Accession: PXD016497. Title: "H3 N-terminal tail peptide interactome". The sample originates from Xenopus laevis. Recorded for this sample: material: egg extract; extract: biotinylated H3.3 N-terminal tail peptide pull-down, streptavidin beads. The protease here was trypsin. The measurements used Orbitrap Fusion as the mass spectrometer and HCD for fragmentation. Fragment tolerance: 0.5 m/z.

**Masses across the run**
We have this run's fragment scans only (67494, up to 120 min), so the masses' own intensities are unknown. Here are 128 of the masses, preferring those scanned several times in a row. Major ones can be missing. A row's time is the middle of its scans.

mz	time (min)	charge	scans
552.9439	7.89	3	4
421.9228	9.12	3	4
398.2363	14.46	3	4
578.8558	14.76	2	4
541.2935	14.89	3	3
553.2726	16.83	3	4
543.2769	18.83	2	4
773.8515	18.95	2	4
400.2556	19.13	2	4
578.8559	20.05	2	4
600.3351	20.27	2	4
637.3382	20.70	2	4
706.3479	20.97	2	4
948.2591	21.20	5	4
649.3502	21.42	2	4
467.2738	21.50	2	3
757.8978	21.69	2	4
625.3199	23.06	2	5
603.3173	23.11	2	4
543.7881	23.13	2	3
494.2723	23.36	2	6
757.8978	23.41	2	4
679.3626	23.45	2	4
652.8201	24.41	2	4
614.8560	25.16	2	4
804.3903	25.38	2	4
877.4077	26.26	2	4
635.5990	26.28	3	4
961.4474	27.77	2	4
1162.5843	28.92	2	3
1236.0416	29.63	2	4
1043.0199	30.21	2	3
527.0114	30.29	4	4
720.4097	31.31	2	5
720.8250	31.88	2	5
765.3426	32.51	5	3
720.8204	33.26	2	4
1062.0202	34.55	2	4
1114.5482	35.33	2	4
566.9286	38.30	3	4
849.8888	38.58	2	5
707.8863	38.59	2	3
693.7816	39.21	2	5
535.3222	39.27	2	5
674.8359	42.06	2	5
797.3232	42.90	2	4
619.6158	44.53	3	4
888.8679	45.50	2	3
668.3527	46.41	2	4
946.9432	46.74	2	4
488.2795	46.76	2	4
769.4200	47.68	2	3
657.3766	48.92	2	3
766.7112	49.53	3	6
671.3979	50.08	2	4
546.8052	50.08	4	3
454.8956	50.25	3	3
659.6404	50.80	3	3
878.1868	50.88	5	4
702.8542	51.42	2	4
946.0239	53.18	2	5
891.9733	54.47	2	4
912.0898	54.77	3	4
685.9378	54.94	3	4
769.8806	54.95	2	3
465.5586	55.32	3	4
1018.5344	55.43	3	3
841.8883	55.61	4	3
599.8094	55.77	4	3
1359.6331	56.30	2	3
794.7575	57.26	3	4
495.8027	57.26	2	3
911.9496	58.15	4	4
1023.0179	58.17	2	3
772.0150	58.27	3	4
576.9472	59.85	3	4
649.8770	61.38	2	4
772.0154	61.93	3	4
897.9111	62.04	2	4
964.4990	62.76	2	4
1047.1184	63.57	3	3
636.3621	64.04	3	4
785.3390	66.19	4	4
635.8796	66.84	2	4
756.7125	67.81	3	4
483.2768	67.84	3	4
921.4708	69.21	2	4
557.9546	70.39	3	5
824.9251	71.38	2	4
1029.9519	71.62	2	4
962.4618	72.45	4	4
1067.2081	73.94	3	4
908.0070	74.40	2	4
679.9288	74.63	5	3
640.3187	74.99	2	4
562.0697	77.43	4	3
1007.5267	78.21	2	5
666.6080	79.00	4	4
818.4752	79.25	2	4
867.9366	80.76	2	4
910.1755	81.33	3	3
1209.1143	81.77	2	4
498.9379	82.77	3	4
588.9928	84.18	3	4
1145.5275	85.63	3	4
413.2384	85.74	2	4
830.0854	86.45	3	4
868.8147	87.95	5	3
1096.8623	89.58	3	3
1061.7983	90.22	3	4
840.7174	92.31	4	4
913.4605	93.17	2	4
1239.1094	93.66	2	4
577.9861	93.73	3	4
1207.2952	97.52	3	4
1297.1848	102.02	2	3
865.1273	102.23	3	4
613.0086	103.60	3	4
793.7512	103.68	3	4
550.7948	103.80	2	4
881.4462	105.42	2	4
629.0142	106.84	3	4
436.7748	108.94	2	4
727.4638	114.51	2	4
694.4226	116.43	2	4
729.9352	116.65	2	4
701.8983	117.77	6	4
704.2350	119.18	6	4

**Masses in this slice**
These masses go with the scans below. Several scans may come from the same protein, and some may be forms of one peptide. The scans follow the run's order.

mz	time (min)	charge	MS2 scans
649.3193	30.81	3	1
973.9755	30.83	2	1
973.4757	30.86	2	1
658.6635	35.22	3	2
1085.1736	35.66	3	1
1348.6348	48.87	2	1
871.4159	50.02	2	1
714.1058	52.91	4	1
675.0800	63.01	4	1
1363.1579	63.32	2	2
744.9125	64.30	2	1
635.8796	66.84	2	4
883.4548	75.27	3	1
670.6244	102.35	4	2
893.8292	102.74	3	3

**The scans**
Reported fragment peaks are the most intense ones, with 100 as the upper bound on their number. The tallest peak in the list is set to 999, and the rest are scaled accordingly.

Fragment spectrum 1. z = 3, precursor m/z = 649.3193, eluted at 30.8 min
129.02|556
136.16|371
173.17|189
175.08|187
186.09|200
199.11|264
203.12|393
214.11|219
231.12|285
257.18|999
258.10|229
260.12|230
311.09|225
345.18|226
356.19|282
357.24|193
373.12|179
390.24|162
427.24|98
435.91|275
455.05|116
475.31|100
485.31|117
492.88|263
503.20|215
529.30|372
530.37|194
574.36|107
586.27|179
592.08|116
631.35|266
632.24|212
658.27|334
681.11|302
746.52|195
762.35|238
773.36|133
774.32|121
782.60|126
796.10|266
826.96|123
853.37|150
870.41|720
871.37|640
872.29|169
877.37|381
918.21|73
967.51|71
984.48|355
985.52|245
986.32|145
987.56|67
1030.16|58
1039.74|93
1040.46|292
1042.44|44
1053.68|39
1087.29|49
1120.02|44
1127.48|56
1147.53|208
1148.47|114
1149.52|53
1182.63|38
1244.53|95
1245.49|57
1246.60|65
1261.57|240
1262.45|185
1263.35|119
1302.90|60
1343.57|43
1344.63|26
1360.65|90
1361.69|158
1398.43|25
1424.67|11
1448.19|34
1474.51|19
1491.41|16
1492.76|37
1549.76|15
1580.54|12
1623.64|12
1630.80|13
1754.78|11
Best hit: AGQVVMVNYNPDEPKER (0.99)
Source protein: a variant or close relative of E3 ubiquitin-protein ligase UHRF1 (uhrf1, B6CHA3)
Peak annotations: 175.08 y1; 529.30 y4; 658.27 y5; 773.36 y6; 870.41 y7; 435.91 y7^2; 984.48 y8; 492.88 y8^2; 1147.53 y9; 574.36 y9^2; 1261.57 y10; 631.35 y10^2; 1360.65 y11; 681.11 y11^2; 746.52 y12^2; 796.10 y13^2; 129.02 b2; 257.18 b3; 356.19 b4; 586.27 b6; 853.37 y7-NH3; 967.51 y8-NH3; 1244.53 y10-NH3; 1343.57 y11-NH3; 1754.78 b16-NH3; 877.37 b16-H2O^2; 427.24 a5; 136.16 Imm-Y; 985.52 y8 iso1; 1148.47 y9 iso1; 1245.49 y10-NH3 iso1; 1262.45 y10 iso1; 1344.63 y11-NH3 iso1

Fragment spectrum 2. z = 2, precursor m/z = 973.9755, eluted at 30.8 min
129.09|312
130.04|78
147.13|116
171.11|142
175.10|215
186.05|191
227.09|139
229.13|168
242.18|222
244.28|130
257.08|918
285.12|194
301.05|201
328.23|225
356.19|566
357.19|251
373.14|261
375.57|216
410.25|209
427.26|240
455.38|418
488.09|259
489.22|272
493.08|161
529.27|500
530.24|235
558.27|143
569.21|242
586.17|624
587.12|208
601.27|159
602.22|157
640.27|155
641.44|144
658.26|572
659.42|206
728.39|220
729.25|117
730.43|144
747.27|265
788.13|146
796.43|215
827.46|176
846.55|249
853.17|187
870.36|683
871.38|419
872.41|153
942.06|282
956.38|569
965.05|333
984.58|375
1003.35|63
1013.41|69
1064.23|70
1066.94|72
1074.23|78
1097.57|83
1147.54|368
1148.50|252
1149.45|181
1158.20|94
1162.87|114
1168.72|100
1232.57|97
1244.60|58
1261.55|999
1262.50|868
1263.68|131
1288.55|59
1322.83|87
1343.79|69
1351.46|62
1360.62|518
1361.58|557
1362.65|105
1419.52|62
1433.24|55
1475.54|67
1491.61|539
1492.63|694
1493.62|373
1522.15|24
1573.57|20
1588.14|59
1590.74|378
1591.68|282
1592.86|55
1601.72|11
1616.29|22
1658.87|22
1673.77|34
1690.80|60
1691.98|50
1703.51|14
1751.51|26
Best hit: AGQVVMVNYNPDEPKER selected as M+1 (0.90); AGQVVMVN[+0.9840]YNPDEPKER (0.05)
Either deamidation, or the instrument picked a heavier isotope.
Source protein: a variant or close relative of E3 ubiquitin-protein ligase UHRF1 (uhrf1, B6CHA3)
Peak annotations for the first candidate: 175.10 y1; 529.27 y4; 658.26 y5; 870.36 y7; 984.58 y8; 1147.54 y9; 1261.55 y10; 1360.62 y11; 1491.61 y12; 1590.74 y13; 129.09 b2; 257.08 b3; 356.19 b4; 455.38 b5; 586.17 b6; 1288.55 b12; 640.27 y5-H2O; 1244.60 y10-NH3; 569.21 b6-NH3; 229.13 a3; 328.23 a4; 427.26 a5; 558.27 a6; 530.24 y4 iso1; 587.12 b6 iso1; 659.42 y5 iso1; 871.38 y7 iso1; 1148.50 y9 iso1; 1262.50 y10 iso1; 1591.68 y13 iso1

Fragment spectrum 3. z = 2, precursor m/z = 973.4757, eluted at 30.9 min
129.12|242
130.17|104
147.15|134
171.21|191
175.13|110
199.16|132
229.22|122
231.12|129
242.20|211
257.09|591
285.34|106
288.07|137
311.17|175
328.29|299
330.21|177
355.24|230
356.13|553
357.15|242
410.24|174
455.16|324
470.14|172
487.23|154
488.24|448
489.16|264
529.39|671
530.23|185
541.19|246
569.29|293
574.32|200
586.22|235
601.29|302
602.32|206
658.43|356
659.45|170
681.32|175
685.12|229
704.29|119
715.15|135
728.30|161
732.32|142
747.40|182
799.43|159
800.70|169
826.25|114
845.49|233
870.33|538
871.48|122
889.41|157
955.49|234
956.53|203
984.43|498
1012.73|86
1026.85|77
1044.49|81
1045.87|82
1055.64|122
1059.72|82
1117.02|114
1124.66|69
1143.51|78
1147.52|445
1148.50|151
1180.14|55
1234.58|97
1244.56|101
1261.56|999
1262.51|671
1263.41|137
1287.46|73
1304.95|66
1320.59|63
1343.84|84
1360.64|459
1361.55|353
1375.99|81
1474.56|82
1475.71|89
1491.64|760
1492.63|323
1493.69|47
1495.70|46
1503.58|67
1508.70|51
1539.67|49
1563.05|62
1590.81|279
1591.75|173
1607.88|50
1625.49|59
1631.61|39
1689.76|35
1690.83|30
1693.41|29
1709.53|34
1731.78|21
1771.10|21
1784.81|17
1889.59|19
Same neutral mass as scan 1, at another charge and at about the same time. Shared peaks include that scan's y5, y7, y8, y9, y9^2, y10, y11 and y11^2.
Best hit: AGQVVMVNYNPDEPKER (0.99)
Source protein: a variant or close relative of E3 ubiquitin-protein ligase UHRF1 (uhrf1, B6CHA3)
Peak annotations: 175.13 y1; 529.39 y4; 658.43 y5; 870.33 y7; 984.43 y8; 1147.52 y9; 574.32 y9^2; 1261.56 y10; 1360.64 y11; 681.32 y11^2; 1491.64 y12; 1590.81 y13; 1689.76 y14; 845.49 y14^2; 129.12 b2; 257.09 b3; 356.13 b4; 455.16 b5; 586.22 b6; 799.43 b8; 1244.56 y10-NH3; 569.29 b6-NH3; 229.22 a3; 530.23 y4 iso1; 659.45 y5 iso1; 871.48 y7 iso1; 1148.50 y9 iso1; 1262.51 y10 iso1; 1361.55 y11 iso1; 1492.63 y12 iso1; 1591.75 y13 iso1; 1690.83 y14 iso1

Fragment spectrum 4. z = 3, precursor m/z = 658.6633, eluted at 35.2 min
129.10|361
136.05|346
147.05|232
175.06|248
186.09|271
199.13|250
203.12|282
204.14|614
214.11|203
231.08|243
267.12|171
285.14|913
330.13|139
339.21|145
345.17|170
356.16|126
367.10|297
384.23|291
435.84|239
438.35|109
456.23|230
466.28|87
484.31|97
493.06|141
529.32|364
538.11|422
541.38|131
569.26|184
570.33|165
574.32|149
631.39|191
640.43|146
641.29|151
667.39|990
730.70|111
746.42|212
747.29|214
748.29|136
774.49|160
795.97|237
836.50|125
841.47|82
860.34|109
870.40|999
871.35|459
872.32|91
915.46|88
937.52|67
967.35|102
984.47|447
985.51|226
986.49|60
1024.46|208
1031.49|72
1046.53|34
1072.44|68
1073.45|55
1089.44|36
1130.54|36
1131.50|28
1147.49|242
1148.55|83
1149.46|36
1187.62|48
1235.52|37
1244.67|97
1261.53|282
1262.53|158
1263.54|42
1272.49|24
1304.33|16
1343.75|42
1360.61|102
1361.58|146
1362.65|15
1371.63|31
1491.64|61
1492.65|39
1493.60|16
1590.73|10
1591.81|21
Best hit: VGQVVMVNYNPDEPKER (0.99)
Source protein: E3 ubiquitin-protein ligase UHRF1 (uhrf1, B6CHA3)
Peak annotations: 175.06 y1; 529.32 y4; 870.40 y7; 435.84 y7^2; 984.47 y8; 493.06 y8^2; 1147.49 y9; 574.32 y9^2; 1261.53 y10; 631.39 y10^2; 1360.61 y11; 1491.64 y12; 746.42 y12^2; 1590.73 y13; 795.97 y13^2; 285.14 b3; 384.23 b4; 641.29 y5-NH3; 1130.54 y9-NH3; 267.12 b3-H2O; 367.10 b4-NH3; 466.28 b5-NH3; 129.10 a2; 356.16 a4; 136.05 Imm-Y; 871.35 y7 iso1; 985.51 y8 iso1; 1131.50 y9-NH3 iso1; 1148.55 y9 iso1; 1262.53 y10 iso1; 1492.65 y12 iso1

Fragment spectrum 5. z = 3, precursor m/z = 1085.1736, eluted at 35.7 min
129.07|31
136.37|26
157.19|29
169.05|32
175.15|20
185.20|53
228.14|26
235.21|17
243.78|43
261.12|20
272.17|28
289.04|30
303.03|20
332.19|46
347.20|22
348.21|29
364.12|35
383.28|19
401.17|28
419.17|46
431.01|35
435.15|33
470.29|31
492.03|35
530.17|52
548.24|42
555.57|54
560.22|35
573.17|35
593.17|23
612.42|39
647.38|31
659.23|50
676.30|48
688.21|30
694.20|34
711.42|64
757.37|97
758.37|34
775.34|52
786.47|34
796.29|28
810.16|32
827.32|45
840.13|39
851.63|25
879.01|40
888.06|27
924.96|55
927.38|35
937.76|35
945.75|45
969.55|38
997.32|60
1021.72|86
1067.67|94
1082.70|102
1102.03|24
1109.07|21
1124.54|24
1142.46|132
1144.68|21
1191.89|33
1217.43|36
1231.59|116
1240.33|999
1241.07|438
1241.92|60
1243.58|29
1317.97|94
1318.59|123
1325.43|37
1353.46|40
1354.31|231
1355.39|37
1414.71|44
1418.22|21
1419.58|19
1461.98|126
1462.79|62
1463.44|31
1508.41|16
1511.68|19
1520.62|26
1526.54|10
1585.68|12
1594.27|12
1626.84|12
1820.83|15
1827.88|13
Best hit: AIM[+15.9949]SEAGVPVIEGYHGDDQSDQHLKEQAGR (0.99)
Source protein: Methylcrotonoyl-CoA carboxylase subunit alpha, mitochondrial (mccc1.S, Q6GMB7)
Peak annotations: 175.15 y1; 560.22 y5; 1511.68 y13; 1626.84 y14; 1820.83 y16; 1142.46 y20^2; 1240.33 y22^2; 1318.59 y24^2; 1418.22 y26^2; 1461.98 y27^2; 185.20 b2; 332.19 b3; 419.17 b4; 548.24 b5; 676.30 b7; 775.34 b8; 530.17 b5-H2O; 757.37 b8-H2O; 758.37 b8-H2O iso1

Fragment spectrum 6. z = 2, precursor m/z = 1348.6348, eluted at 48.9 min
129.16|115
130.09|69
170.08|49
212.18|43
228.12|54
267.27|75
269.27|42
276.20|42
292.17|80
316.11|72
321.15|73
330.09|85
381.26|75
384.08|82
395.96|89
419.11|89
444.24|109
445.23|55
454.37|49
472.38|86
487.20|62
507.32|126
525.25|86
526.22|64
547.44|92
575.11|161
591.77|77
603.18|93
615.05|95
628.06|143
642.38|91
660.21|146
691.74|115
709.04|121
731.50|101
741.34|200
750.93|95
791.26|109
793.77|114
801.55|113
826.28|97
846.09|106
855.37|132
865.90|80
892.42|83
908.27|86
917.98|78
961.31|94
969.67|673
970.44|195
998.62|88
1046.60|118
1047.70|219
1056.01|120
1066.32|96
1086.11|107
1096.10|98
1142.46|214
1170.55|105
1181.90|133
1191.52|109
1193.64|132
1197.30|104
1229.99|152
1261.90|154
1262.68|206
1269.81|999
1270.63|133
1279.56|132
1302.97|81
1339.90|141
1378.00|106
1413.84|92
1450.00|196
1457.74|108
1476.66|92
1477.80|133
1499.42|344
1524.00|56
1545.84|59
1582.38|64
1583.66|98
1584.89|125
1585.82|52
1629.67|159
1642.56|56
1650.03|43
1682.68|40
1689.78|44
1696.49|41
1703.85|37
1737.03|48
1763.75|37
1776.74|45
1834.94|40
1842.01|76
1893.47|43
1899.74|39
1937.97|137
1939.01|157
Best hit: AIMSEAGVPVIEGYHGDDQSDQHLK (0.90)
Source protein: Methylcrotonoyl-CoA carboxylase subunit alpha, mitochondrial (mccc1.S, Q6GMB7)
Peak annotations: 525.25 y4; 855.37 y7; 970.44 y8; 1142.46 y10; 1279.56 y11; 1499.42 y13; 1937.97 y17; 969.67 y17^2; 1047.70 y19^2; 1191.52 y22^2; 316.11 b3; 603.18 b6; 660.21 b7; 507.32 y4-H2O; 642.38 b7-H2O; 741.34 b8-H2O; 1339.90 prec-H2O^2; 1939.01 y17 iso1

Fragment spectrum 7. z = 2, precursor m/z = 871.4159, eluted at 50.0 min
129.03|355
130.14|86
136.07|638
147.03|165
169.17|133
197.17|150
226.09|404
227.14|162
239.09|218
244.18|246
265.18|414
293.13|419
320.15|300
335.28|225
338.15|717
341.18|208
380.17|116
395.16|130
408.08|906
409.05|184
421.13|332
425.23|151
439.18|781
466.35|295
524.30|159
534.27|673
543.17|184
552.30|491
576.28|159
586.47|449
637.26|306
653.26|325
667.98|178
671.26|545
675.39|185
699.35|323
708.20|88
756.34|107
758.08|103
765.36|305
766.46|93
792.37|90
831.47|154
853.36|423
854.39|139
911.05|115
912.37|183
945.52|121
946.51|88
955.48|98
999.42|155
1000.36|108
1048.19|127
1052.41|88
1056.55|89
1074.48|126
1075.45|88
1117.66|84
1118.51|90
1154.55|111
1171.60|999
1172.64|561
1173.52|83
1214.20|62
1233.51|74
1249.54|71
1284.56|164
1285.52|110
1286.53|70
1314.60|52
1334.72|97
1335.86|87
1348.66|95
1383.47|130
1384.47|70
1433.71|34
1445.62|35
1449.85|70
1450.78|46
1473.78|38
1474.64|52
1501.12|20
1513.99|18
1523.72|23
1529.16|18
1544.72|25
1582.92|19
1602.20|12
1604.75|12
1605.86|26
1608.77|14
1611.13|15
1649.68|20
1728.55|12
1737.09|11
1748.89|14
Best hit: YEDYPENGVVQLTSK (0.99)
Source protein: a variant or close relative of E3 ubiquitin-protein ligase UHRF1 (uhrf1, B6CHA3)
Peak annotations: 147.03 y1; 335.28 y3; 576.28 y5; 675.39 y6; 831.47 y8; 945.52 y9; 1074.48 y10; 1171.60 y11; 586.47 y11^2; 1334.72 y12; 1449.85 y13; 293.13 b2; 408.08 b3; 129.03 y1-H2O; 1056.55 y10-H2O; 1154.55 y11-NH3; 265.18 a2; 380.17 a3; 543.17 a4; 667.98 y12^2 or b5; 409.05 b3 iso1; 946.51 y9 iso1; 1075.45 y10 iso1; 1172.64 y11 iso1; 1335.86 y12 iso1; 1450.78 y13 iso1

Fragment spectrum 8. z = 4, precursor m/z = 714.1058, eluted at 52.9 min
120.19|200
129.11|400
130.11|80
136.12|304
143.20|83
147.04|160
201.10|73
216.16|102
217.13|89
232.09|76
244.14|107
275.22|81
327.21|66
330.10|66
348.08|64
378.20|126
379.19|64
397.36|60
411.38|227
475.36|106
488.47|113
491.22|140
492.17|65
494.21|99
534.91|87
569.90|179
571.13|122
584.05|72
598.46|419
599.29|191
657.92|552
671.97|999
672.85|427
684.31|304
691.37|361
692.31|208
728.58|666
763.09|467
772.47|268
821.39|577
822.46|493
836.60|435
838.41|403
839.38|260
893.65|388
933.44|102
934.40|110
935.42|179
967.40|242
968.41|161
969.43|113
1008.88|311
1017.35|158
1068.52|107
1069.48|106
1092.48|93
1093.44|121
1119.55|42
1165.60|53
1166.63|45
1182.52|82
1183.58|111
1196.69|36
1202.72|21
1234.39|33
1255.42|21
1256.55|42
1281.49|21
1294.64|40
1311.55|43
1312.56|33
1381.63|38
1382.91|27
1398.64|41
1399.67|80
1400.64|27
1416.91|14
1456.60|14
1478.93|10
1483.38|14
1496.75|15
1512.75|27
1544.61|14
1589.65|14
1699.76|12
Best hit: RSGAQAIHPGYGFLSENTEFAELCKK (0.99)
Source protein: Methylcrotonoyl-CoA carboxylase subunit alpha, mitochondrial (mccc1.S, Q6GMB7)
Peak annotations: 147.04 y1; 275.22 y2; 378.20 y3; 491.22 y4; 691.37 y6; 838.41 y7; 967.40 y8; 1068.52 y9; 534.91 y9^2; 1182.52 y10; 1311.55 y11; 1398.64 y12; 1017.35 y18^2; 244.14 b2; 684.31 b7; 821.39 b8; 411.38 b8^2; 488.47 b10^2; 569.90 b11^2; 598.46 b12^2; 671.97 b13^2; 728.58 b14^2; 836.60 b16^2; 893.65 b17^2; 1008.88 b19^2; 1165.60 y10-NH3; 1294.64 y11-NH3; 1381.63 y12-NH3; 763.09 b15-H2O^2; 216.16 a2; 129.11 a1 or y1-H2O; 935.42 b18-NH3^2 or b18-H2O^2; 120.19 Imm-F; 136.12 Imm-Y; 692.31 y6 iso1; 839.38 y7 iso1; 1166.63 y10-NH3 iso1; 1312.56 y11 iso1

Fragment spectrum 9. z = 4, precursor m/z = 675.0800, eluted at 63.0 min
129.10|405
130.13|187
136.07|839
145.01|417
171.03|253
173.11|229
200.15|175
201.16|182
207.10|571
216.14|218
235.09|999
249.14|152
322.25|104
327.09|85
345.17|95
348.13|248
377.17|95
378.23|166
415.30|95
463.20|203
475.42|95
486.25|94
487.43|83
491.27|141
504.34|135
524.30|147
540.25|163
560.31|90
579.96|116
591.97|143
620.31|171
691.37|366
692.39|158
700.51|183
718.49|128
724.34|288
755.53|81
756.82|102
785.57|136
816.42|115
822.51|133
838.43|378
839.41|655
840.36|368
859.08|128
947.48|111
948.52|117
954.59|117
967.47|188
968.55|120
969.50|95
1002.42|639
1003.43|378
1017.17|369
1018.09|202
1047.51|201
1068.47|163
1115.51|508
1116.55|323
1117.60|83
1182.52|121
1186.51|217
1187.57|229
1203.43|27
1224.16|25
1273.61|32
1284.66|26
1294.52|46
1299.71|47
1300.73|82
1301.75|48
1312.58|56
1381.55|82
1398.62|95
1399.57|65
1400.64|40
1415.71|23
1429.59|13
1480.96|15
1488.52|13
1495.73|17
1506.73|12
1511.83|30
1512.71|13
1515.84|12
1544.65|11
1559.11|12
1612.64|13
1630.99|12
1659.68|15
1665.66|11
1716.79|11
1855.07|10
Compared with scan 8, the neutral mass is about 156.10 Da lighter. Recurring here: scan 8's y4, y6, y7, y8, y9, y10, y12 and y18^2.
Best hit: SGAQAIHPGYGFLSENTEFAELCKK (0.99)
Source protein: Methylcrotonoyl-CoA carboxylase subunit alpha, mitochondrial (mccc1.S, Q6GMB7)
Peak annotations: 378.23 y3; 491.27 y4; 620.31 y5; 691.37 y6; 838.43 y7; 967.47 y8; 1068.47 y9; 1182.52 y10; 591.97 y10^2; 1398.62 y12; 1511.83 y13; 756.82 y13^2; 1017.17 y18^2; 724.34 y19^3; 785.57 y21^3; 145.01 b2; 216.14 b3; 415.30 b5; 1186.51 b12; 1299.71 b13; 129.10 y1-H2O; 1294.52 y11-NH3; 327.09 b4-NH3; 136.07 Imm-Y; 692.39 y6 iso1; 1399.57 y12 iso1; 1512.71 y13 iso1

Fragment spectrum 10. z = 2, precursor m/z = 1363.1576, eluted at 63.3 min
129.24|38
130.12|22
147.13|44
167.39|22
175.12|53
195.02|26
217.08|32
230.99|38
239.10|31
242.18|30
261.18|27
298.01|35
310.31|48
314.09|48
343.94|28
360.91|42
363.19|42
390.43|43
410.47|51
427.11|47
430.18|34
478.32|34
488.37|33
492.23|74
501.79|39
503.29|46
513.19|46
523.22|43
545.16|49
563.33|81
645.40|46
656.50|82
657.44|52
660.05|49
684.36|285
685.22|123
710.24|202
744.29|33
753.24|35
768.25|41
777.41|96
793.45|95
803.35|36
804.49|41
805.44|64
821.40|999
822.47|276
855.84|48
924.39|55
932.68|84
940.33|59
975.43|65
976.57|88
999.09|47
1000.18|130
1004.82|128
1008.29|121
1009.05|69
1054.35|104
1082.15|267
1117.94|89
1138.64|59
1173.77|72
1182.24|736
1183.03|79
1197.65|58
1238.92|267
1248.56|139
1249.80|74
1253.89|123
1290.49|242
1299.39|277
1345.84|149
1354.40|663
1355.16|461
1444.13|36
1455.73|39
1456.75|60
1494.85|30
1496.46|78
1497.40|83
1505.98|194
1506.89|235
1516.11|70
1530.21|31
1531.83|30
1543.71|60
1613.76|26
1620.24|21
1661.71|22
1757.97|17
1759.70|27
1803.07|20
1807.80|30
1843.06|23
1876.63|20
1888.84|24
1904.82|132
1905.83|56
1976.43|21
Relative to scan 8, the neutral mass is about 128.09 Da lighter. Recurring here: that scan's b7, b8 and y1. Shifted by that mass: scan 8's y4 to 363.19 (y3 here), y6 to 563.33 (y5 here), y7 to 710.24 (y6 here), y9 to 940.33 (y8 here), y10 to 1054.35 (y9 here).
Best hit: RSGAQAIHPGYGFLSENTEFAELCK (0.99)
Source protein: Methylcrotonoyl-CoA carboxylase subunit alpha, mitochondrial (mccc1.S, Q6GMB7)
Peak annotations: 147.13 y1; 363.19 y3; 492.23 y4; 563.33 y5; 710.24 y6; 940.33 y8; 1054.35 y9; 1807.80 y16; 1904.82 y17; 684.36 b7; 821.40 b8; 975.43 b10; 1138.64 b11; 1455.73 b14; 1082.15 b20^2; 1117.94 b21^2; 1182.24 b22^2; 545.16 y5-H2O; 803.35 b8-H2O; 804.49 b8-NH3; 793.45 a8; 1757.97 a17; 1354.40 prec-H2O^2; 685.22 b7 iso1; 822.47 b8 iso1; 1905.83 y17 iso1

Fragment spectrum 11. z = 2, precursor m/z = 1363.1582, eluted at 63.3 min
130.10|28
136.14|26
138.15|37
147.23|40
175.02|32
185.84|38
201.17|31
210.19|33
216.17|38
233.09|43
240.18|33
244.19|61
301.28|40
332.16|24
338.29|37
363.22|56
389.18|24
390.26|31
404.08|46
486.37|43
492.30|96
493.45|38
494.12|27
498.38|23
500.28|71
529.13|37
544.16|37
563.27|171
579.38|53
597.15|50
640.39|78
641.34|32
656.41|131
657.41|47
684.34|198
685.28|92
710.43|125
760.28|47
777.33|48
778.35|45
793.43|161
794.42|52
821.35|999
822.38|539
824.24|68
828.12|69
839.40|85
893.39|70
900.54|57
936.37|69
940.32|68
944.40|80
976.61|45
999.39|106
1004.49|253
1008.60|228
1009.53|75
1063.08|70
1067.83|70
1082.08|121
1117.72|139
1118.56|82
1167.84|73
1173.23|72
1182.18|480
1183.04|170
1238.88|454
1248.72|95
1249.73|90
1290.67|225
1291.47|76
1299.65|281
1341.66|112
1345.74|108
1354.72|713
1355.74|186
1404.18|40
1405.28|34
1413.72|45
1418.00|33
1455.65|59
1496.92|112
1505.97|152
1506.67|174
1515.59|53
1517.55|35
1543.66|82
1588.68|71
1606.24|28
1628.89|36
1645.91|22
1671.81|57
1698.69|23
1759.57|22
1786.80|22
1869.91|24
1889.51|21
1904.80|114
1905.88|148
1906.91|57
Same precursor as scan 10 and at about the same time. Recurring here: that scan's b21^2, b22^2, y3, y4, y5, y6, y8 and y17.
Best hit: RSGAQAIHPGYGFLSENTEFAELCK (0.99)
Source protein: Methylcrotonoyl-CoA carboxylase subunit alpha, mitochondrial (mccc1.S, Q6GMB7)
Peak annotations: 363.22 y3; 492.30 y4; 563.27 y5; 710.43 y6; 839.40 y7; 940.32 y8; 1904.80 y17; 244.19 b2; 500.28 b5; 684.34 b7; 821.35 b8; 1455.65 b14; 1671.81 b16; 1008.60 b19^2; 1082.08 b20^2; 1117.72 b21^2; 1182.18 b22^2; 1238.88 b23^2; 130.10 y1-NH3; 233.09 y2-NH3; 900.54 b9-H2O; 1869.91 b18-NH3; 999.39 b19-H2O^2; 216.17 a2; 656.41 a7; 793.43 a8; 136.14 Imm-Y; 493.45 y4 iso1; 685.28 b7 iso1; 822.38 b8 iso1; 1905.88 y17 iso1

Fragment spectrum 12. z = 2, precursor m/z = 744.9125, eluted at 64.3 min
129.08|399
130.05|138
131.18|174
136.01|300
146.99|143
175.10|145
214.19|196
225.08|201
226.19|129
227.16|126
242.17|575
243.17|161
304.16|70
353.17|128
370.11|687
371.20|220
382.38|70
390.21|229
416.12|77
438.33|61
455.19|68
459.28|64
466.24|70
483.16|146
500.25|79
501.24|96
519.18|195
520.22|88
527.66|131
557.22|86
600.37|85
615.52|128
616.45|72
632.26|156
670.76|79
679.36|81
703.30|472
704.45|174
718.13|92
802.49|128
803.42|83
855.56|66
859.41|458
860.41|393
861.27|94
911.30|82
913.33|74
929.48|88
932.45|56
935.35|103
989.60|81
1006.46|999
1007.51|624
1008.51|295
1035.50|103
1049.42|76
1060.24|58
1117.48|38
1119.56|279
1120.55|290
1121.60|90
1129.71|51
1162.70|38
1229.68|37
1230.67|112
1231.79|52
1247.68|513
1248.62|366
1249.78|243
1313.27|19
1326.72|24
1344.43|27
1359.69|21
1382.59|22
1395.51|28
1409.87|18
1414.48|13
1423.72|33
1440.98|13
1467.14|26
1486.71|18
Best hit: IQQLFGVALESQR (0.99)
Source protein: E3 ubiquitin-protein ligase UHRF1 (uhrf1, B6CHA3)
Peak annotations: 175.10 y1; 390.21 y3; 519.18 y4; 632.26 y5; 703.30 y6; 802.49 y7; 859.41 y8; 1006.46 y9; 1119.56 y10; 1247.68 y11; 242.17 b2; 370.11 b3; 483.16 b4; 501.24 y4-H2O; 1229.68 y11-H2O; 1230.67 y11-NH3; 615.52 y11-H2O^2; 679.36 y12-H2O^2; 225.08 b2-NH3; 353.17 b3-NH3; 466.24 b4-NH3; 214.19 a2; 455.19 a4; 371.20 b3 iso1; 520.22 y4 iso1; 704.45 y6 iso1; 803.42 y7 iso1; 1007.51 y9 iso1; 1231.79 y11-NH3 iso1; 1248.62 y11 iso1

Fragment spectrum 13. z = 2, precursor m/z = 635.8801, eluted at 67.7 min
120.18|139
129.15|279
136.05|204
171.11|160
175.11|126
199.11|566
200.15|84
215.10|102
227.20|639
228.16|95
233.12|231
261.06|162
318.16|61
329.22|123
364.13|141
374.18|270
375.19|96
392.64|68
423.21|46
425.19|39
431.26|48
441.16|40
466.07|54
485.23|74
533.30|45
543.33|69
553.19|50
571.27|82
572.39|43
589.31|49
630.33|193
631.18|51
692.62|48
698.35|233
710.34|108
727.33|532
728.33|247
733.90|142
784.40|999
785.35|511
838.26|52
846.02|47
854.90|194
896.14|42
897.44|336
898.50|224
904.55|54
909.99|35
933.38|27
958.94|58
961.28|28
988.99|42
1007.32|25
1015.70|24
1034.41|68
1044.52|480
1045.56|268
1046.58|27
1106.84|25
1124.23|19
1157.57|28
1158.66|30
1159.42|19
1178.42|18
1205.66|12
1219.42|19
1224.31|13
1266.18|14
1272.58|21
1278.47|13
Best hit: IIFIGPPSSAIR (0.99)
Source protein: Methylcrotonoyl-CoA carboxylase subunit alpha, mitochondrial (mccc1.S, Q6GMB7)
Peak annotations: 175.11 y1; 533.30 y5; 630.33 y6; 727.33 y7; 364.13 y7^2; 784.40 y8; 392.64 y8^2; 897.44 y9; 1044.52 y10; 1157.57 y11; 227.20 b2; 374.18 b3; 710.34 y7-NH3; 199.11 a2; 120.18 Imm-F; 375.19 b3 iso1; 631.18 y6 iso1; 728.33 y7 iso1; 785.35 y8 iso1; 898.50 y9 iso1; 1045.56 y10 iso1

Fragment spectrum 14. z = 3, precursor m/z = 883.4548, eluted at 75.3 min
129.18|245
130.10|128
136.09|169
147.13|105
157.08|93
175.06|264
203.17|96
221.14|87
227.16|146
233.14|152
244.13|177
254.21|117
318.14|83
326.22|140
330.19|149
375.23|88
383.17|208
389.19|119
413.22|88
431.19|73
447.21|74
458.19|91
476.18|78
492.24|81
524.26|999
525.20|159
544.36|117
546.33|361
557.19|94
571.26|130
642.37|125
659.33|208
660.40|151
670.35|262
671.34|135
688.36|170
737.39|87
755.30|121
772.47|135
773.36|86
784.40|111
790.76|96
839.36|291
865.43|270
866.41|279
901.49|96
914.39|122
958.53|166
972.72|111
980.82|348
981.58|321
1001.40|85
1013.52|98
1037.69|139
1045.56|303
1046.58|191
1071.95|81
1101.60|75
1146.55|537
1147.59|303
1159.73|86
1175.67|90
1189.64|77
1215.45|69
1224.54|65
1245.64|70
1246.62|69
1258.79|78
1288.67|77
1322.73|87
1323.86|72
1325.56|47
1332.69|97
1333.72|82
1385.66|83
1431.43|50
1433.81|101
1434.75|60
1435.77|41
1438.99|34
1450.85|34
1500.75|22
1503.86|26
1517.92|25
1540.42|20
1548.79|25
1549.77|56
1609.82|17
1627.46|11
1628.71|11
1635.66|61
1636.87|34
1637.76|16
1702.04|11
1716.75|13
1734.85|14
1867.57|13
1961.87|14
Best hit: VGPYGTLPEVSDTSVTSDAIIYHVK (0.99)
Source protein: E3 ubiquitin-protein ligase UHRF1 (uhrf1, B6CHA3)
Peak annotations: 147.13 y1; 383.17 y3; 546.33 y4; 659.33 y5; 330.19 y5^2; 772.47 y6; 958.53 y8; 1045.56 y9; 1146.55 y10; 1245.64 y11; 1332.69 y12; 1433.81 y13; 1548.79 y14; 1635.66 y15; 1734.85 y16; 980.82 y18^2; 1037.69 y19^2; 157.08 b2; 254.21 b3; 688.36 b7; 914.39 b9; 1013.52 b10; 1215.45 b12; 642.37 y5-NH3; 557.19 b6-H2O; 670.35 b7-H2O; 1385.66 b14-H2O; 389.19 a4; 1288.67 a13; 129.18 a2 or y1-H2O; 136.09 Imm-Y; 671.34 b7-H2O iso1; 773.36 y6 iso1; 1046.58 y9 iso1; 1147.59 y10 iso1; 1333.72 y12 iso1; 1434.75 y13 iso1

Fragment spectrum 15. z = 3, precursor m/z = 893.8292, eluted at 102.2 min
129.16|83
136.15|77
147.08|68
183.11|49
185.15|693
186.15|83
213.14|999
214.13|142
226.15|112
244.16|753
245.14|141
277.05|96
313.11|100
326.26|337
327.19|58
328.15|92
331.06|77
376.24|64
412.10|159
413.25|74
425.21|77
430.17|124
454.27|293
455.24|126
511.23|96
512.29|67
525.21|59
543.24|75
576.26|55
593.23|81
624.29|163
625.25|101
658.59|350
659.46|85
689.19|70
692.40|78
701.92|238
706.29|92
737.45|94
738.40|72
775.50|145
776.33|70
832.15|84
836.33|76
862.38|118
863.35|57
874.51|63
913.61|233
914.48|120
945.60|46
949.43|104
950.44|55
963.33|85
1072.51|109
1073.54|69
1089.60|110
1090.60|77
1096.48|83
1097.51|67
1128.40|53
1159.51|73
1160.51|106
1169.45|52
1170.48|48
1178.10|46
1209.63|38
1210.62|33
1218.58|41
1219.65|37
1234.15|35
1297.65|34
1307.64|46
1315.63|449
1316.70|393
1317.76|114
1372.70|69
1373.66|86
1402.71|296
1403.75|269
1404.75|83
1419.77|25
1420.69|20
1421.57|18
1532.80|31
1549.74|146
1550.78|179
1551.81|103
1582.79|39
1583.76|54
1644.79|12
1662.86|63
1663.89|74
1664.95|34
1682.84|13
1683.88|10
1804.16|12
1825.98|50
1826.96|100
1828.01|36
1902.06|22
Best hit: LVIVDNTVYLFSPEGSAHLGIPIPK (0.99)
Source protein: a variant or close relative of Methylcrotonoyl-CoA carboxylase subunit alpha, mitochondrial (mccc1.S, Q6GMB7)
Peak annotations: 147.08 y1; 244.16 y2; 454.27 y4; 624.29 y6; 737.45 y7; 874.51 y8; 945.60 y9; 1089.60 y11; 1315.63 y13; 658.59 y13^2; 1402.71 y14; 701.92 y14^2; 1549.74 y15; 775.50 y15^2; 1662.86 y16; 832.15 y16^2; 1825.98 y17; 913.61 y17^2; 1178.10 y22^2; 1234.15 y23^2; 213.14 b2; 326.26 b3; 425.21 b4; 129.16 y1-H2O; 226.15 y2-H2O; 1072.51 y11-NH3; 1297.65 y13-H2O; 1532.80 y15-NH3; 1209.63 b23-H2O^2; 185.15 a2; 963.33 y18^2 or b18-H2O^2; 136.15 Imm-Y; 1073.54 y11-NH3 iso1; 1090.60 y11 iso1; 1316.70 y13 iso1; 1403.75 y14 iso1; 1663.89 y16 iso1

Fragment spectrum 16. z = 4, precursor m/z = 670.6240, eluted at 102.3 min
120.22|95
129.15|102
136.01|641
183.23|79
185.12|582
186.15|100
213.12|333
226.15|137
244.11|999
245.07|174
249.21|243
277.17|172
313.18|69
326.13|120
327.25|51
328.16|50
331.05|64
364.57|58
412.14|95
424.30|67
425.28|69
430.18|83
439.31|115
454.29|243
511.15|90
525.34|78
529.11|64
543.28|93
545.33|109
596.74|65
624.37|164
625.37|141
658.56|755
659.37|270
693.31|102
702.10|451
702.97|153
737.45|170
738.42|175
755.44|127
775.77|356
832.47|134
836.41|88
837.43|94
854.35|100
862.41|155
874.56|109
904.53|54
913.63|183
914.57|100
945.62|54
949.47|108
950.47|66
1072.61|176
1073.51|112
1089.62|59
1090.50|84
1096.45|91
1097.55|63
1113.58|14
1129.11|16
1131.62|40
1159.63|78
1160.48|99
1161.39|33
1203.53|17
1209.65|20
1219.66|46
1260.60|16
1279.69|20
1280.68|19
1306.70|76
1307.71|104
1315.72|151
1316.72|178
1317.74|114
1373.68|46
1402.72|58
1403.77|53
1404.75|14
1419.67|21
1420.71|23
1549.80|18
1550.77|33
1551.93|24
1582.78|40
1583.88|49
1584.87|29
Same neutral mass as scan 15, in a different charge state and at about the same time. Recurring here: that scan's y11, y13, y13^2, y14, y14^2, y15, y15^2 and y17^2.
Best hit: LVIVDNTVYLFSPEGSAHLGIPIPK (0.99)
Source protein: a variant or close relative of Methylcrotonoyl-CoA carboxylase subunit alpha, mitochondrial (mccc1.S, Q6GMB7)
Peak annotations: 244.11 y2; 454.29 y4; 624.37 y6; 737.45 y7; 874.56 y8; 945.62 y9; 1089.62 y11; 545.33 y11^2; 1315.72 y13; 658.56 y13^2; 439.31 y13^3; 1402.72 y14; 702.10 y14^2; 1549.80 y15; 775.77 y15^2; 913.63 y17^2; 213.12 b2; 326.13 b3; 425.28 b4; 755.44 b7; 854.35 b8; 129.15 y1-H2O; 226.15 y2-H2O; 1072.61 y11-NH3; 904.53 y17-H2O^2; 738.42 b7-NH3; 836.41 b8-H2O; 837.43 b8-NH3; 1209.65 b23-H2O^2; 185.12 a2; 693.31 y14-NH3^2 or y14-H2O^2; 136.01 Imm-Y; 1073.51 y11-NH3 iso1; 1403.77 y14 iso1

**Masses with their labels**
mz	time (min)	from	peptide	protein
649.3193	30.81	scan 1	AGQVVMVNYNPDEPKER	a variant or close relative of uhrf1
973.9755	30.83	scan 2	AGQVVMVNYNPDEPKER selected as M+1	a variant or close relative of uhrf1
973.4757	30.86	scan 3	AGQVVMVNYNPDEPKER	a variant or close relative of uhrf1
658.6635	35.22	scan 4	VGQVVMVNYNPDEPKER	uhrf1
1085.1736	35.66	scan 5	AIM[+15.9949]SEAGVPVIEGYHGDDQSDQHLKEQAGR	mccc1.S
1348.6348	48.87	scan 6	AIMSEAGVPVIEGYHGDDQSDQHLK	mccc1.S
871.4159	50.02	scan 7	YEDYPENGVVQLTSK	a variant or close relative of uhrf1
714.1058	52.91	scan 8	RSGAQAIHPGYGFLSENTEFAELCKK	mccc1.S
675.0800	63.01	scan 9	SGAQAIHPGYGFLSENTEFAELCKK	mccc1.S
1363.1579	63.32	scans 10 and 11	RSGAQAIHPGYGFLSENTEFAELCK	mccc1.S
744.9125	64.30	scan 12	IQQLFGVALESQR	uhrf1
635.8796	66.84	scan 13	IIFIGPPSSAIR	mccc1.S
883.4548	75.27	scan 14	VGPYGTLPEVSDTSVTSDAIIYHVK	uhrf1
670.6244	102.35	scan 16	LVIVDNTVYLFSPEGSAHLGIPIPK	a variant or close relative of mccc1.S
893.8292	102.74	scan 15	LVIVDNTVYLFSPEGSAHLGIPIPK	a variant or close relative of mccc1.S

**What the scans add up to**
- Scans 1, 2, 3, 4, 7, 12 and 14: 5 peptides of E3 ubiquitin-protein ligase UHRF1 (uhrf1, B6CHA3) or of its close relatives.
- Scans 5, 6, 8, 9, 10, 11, 13, 15 and 16: 7 peptides of Methylcrotonoyl-CoA carboxylase subunit alpha, mitochondrial (mccc1.S, Q6GMB7) or of its close relatives.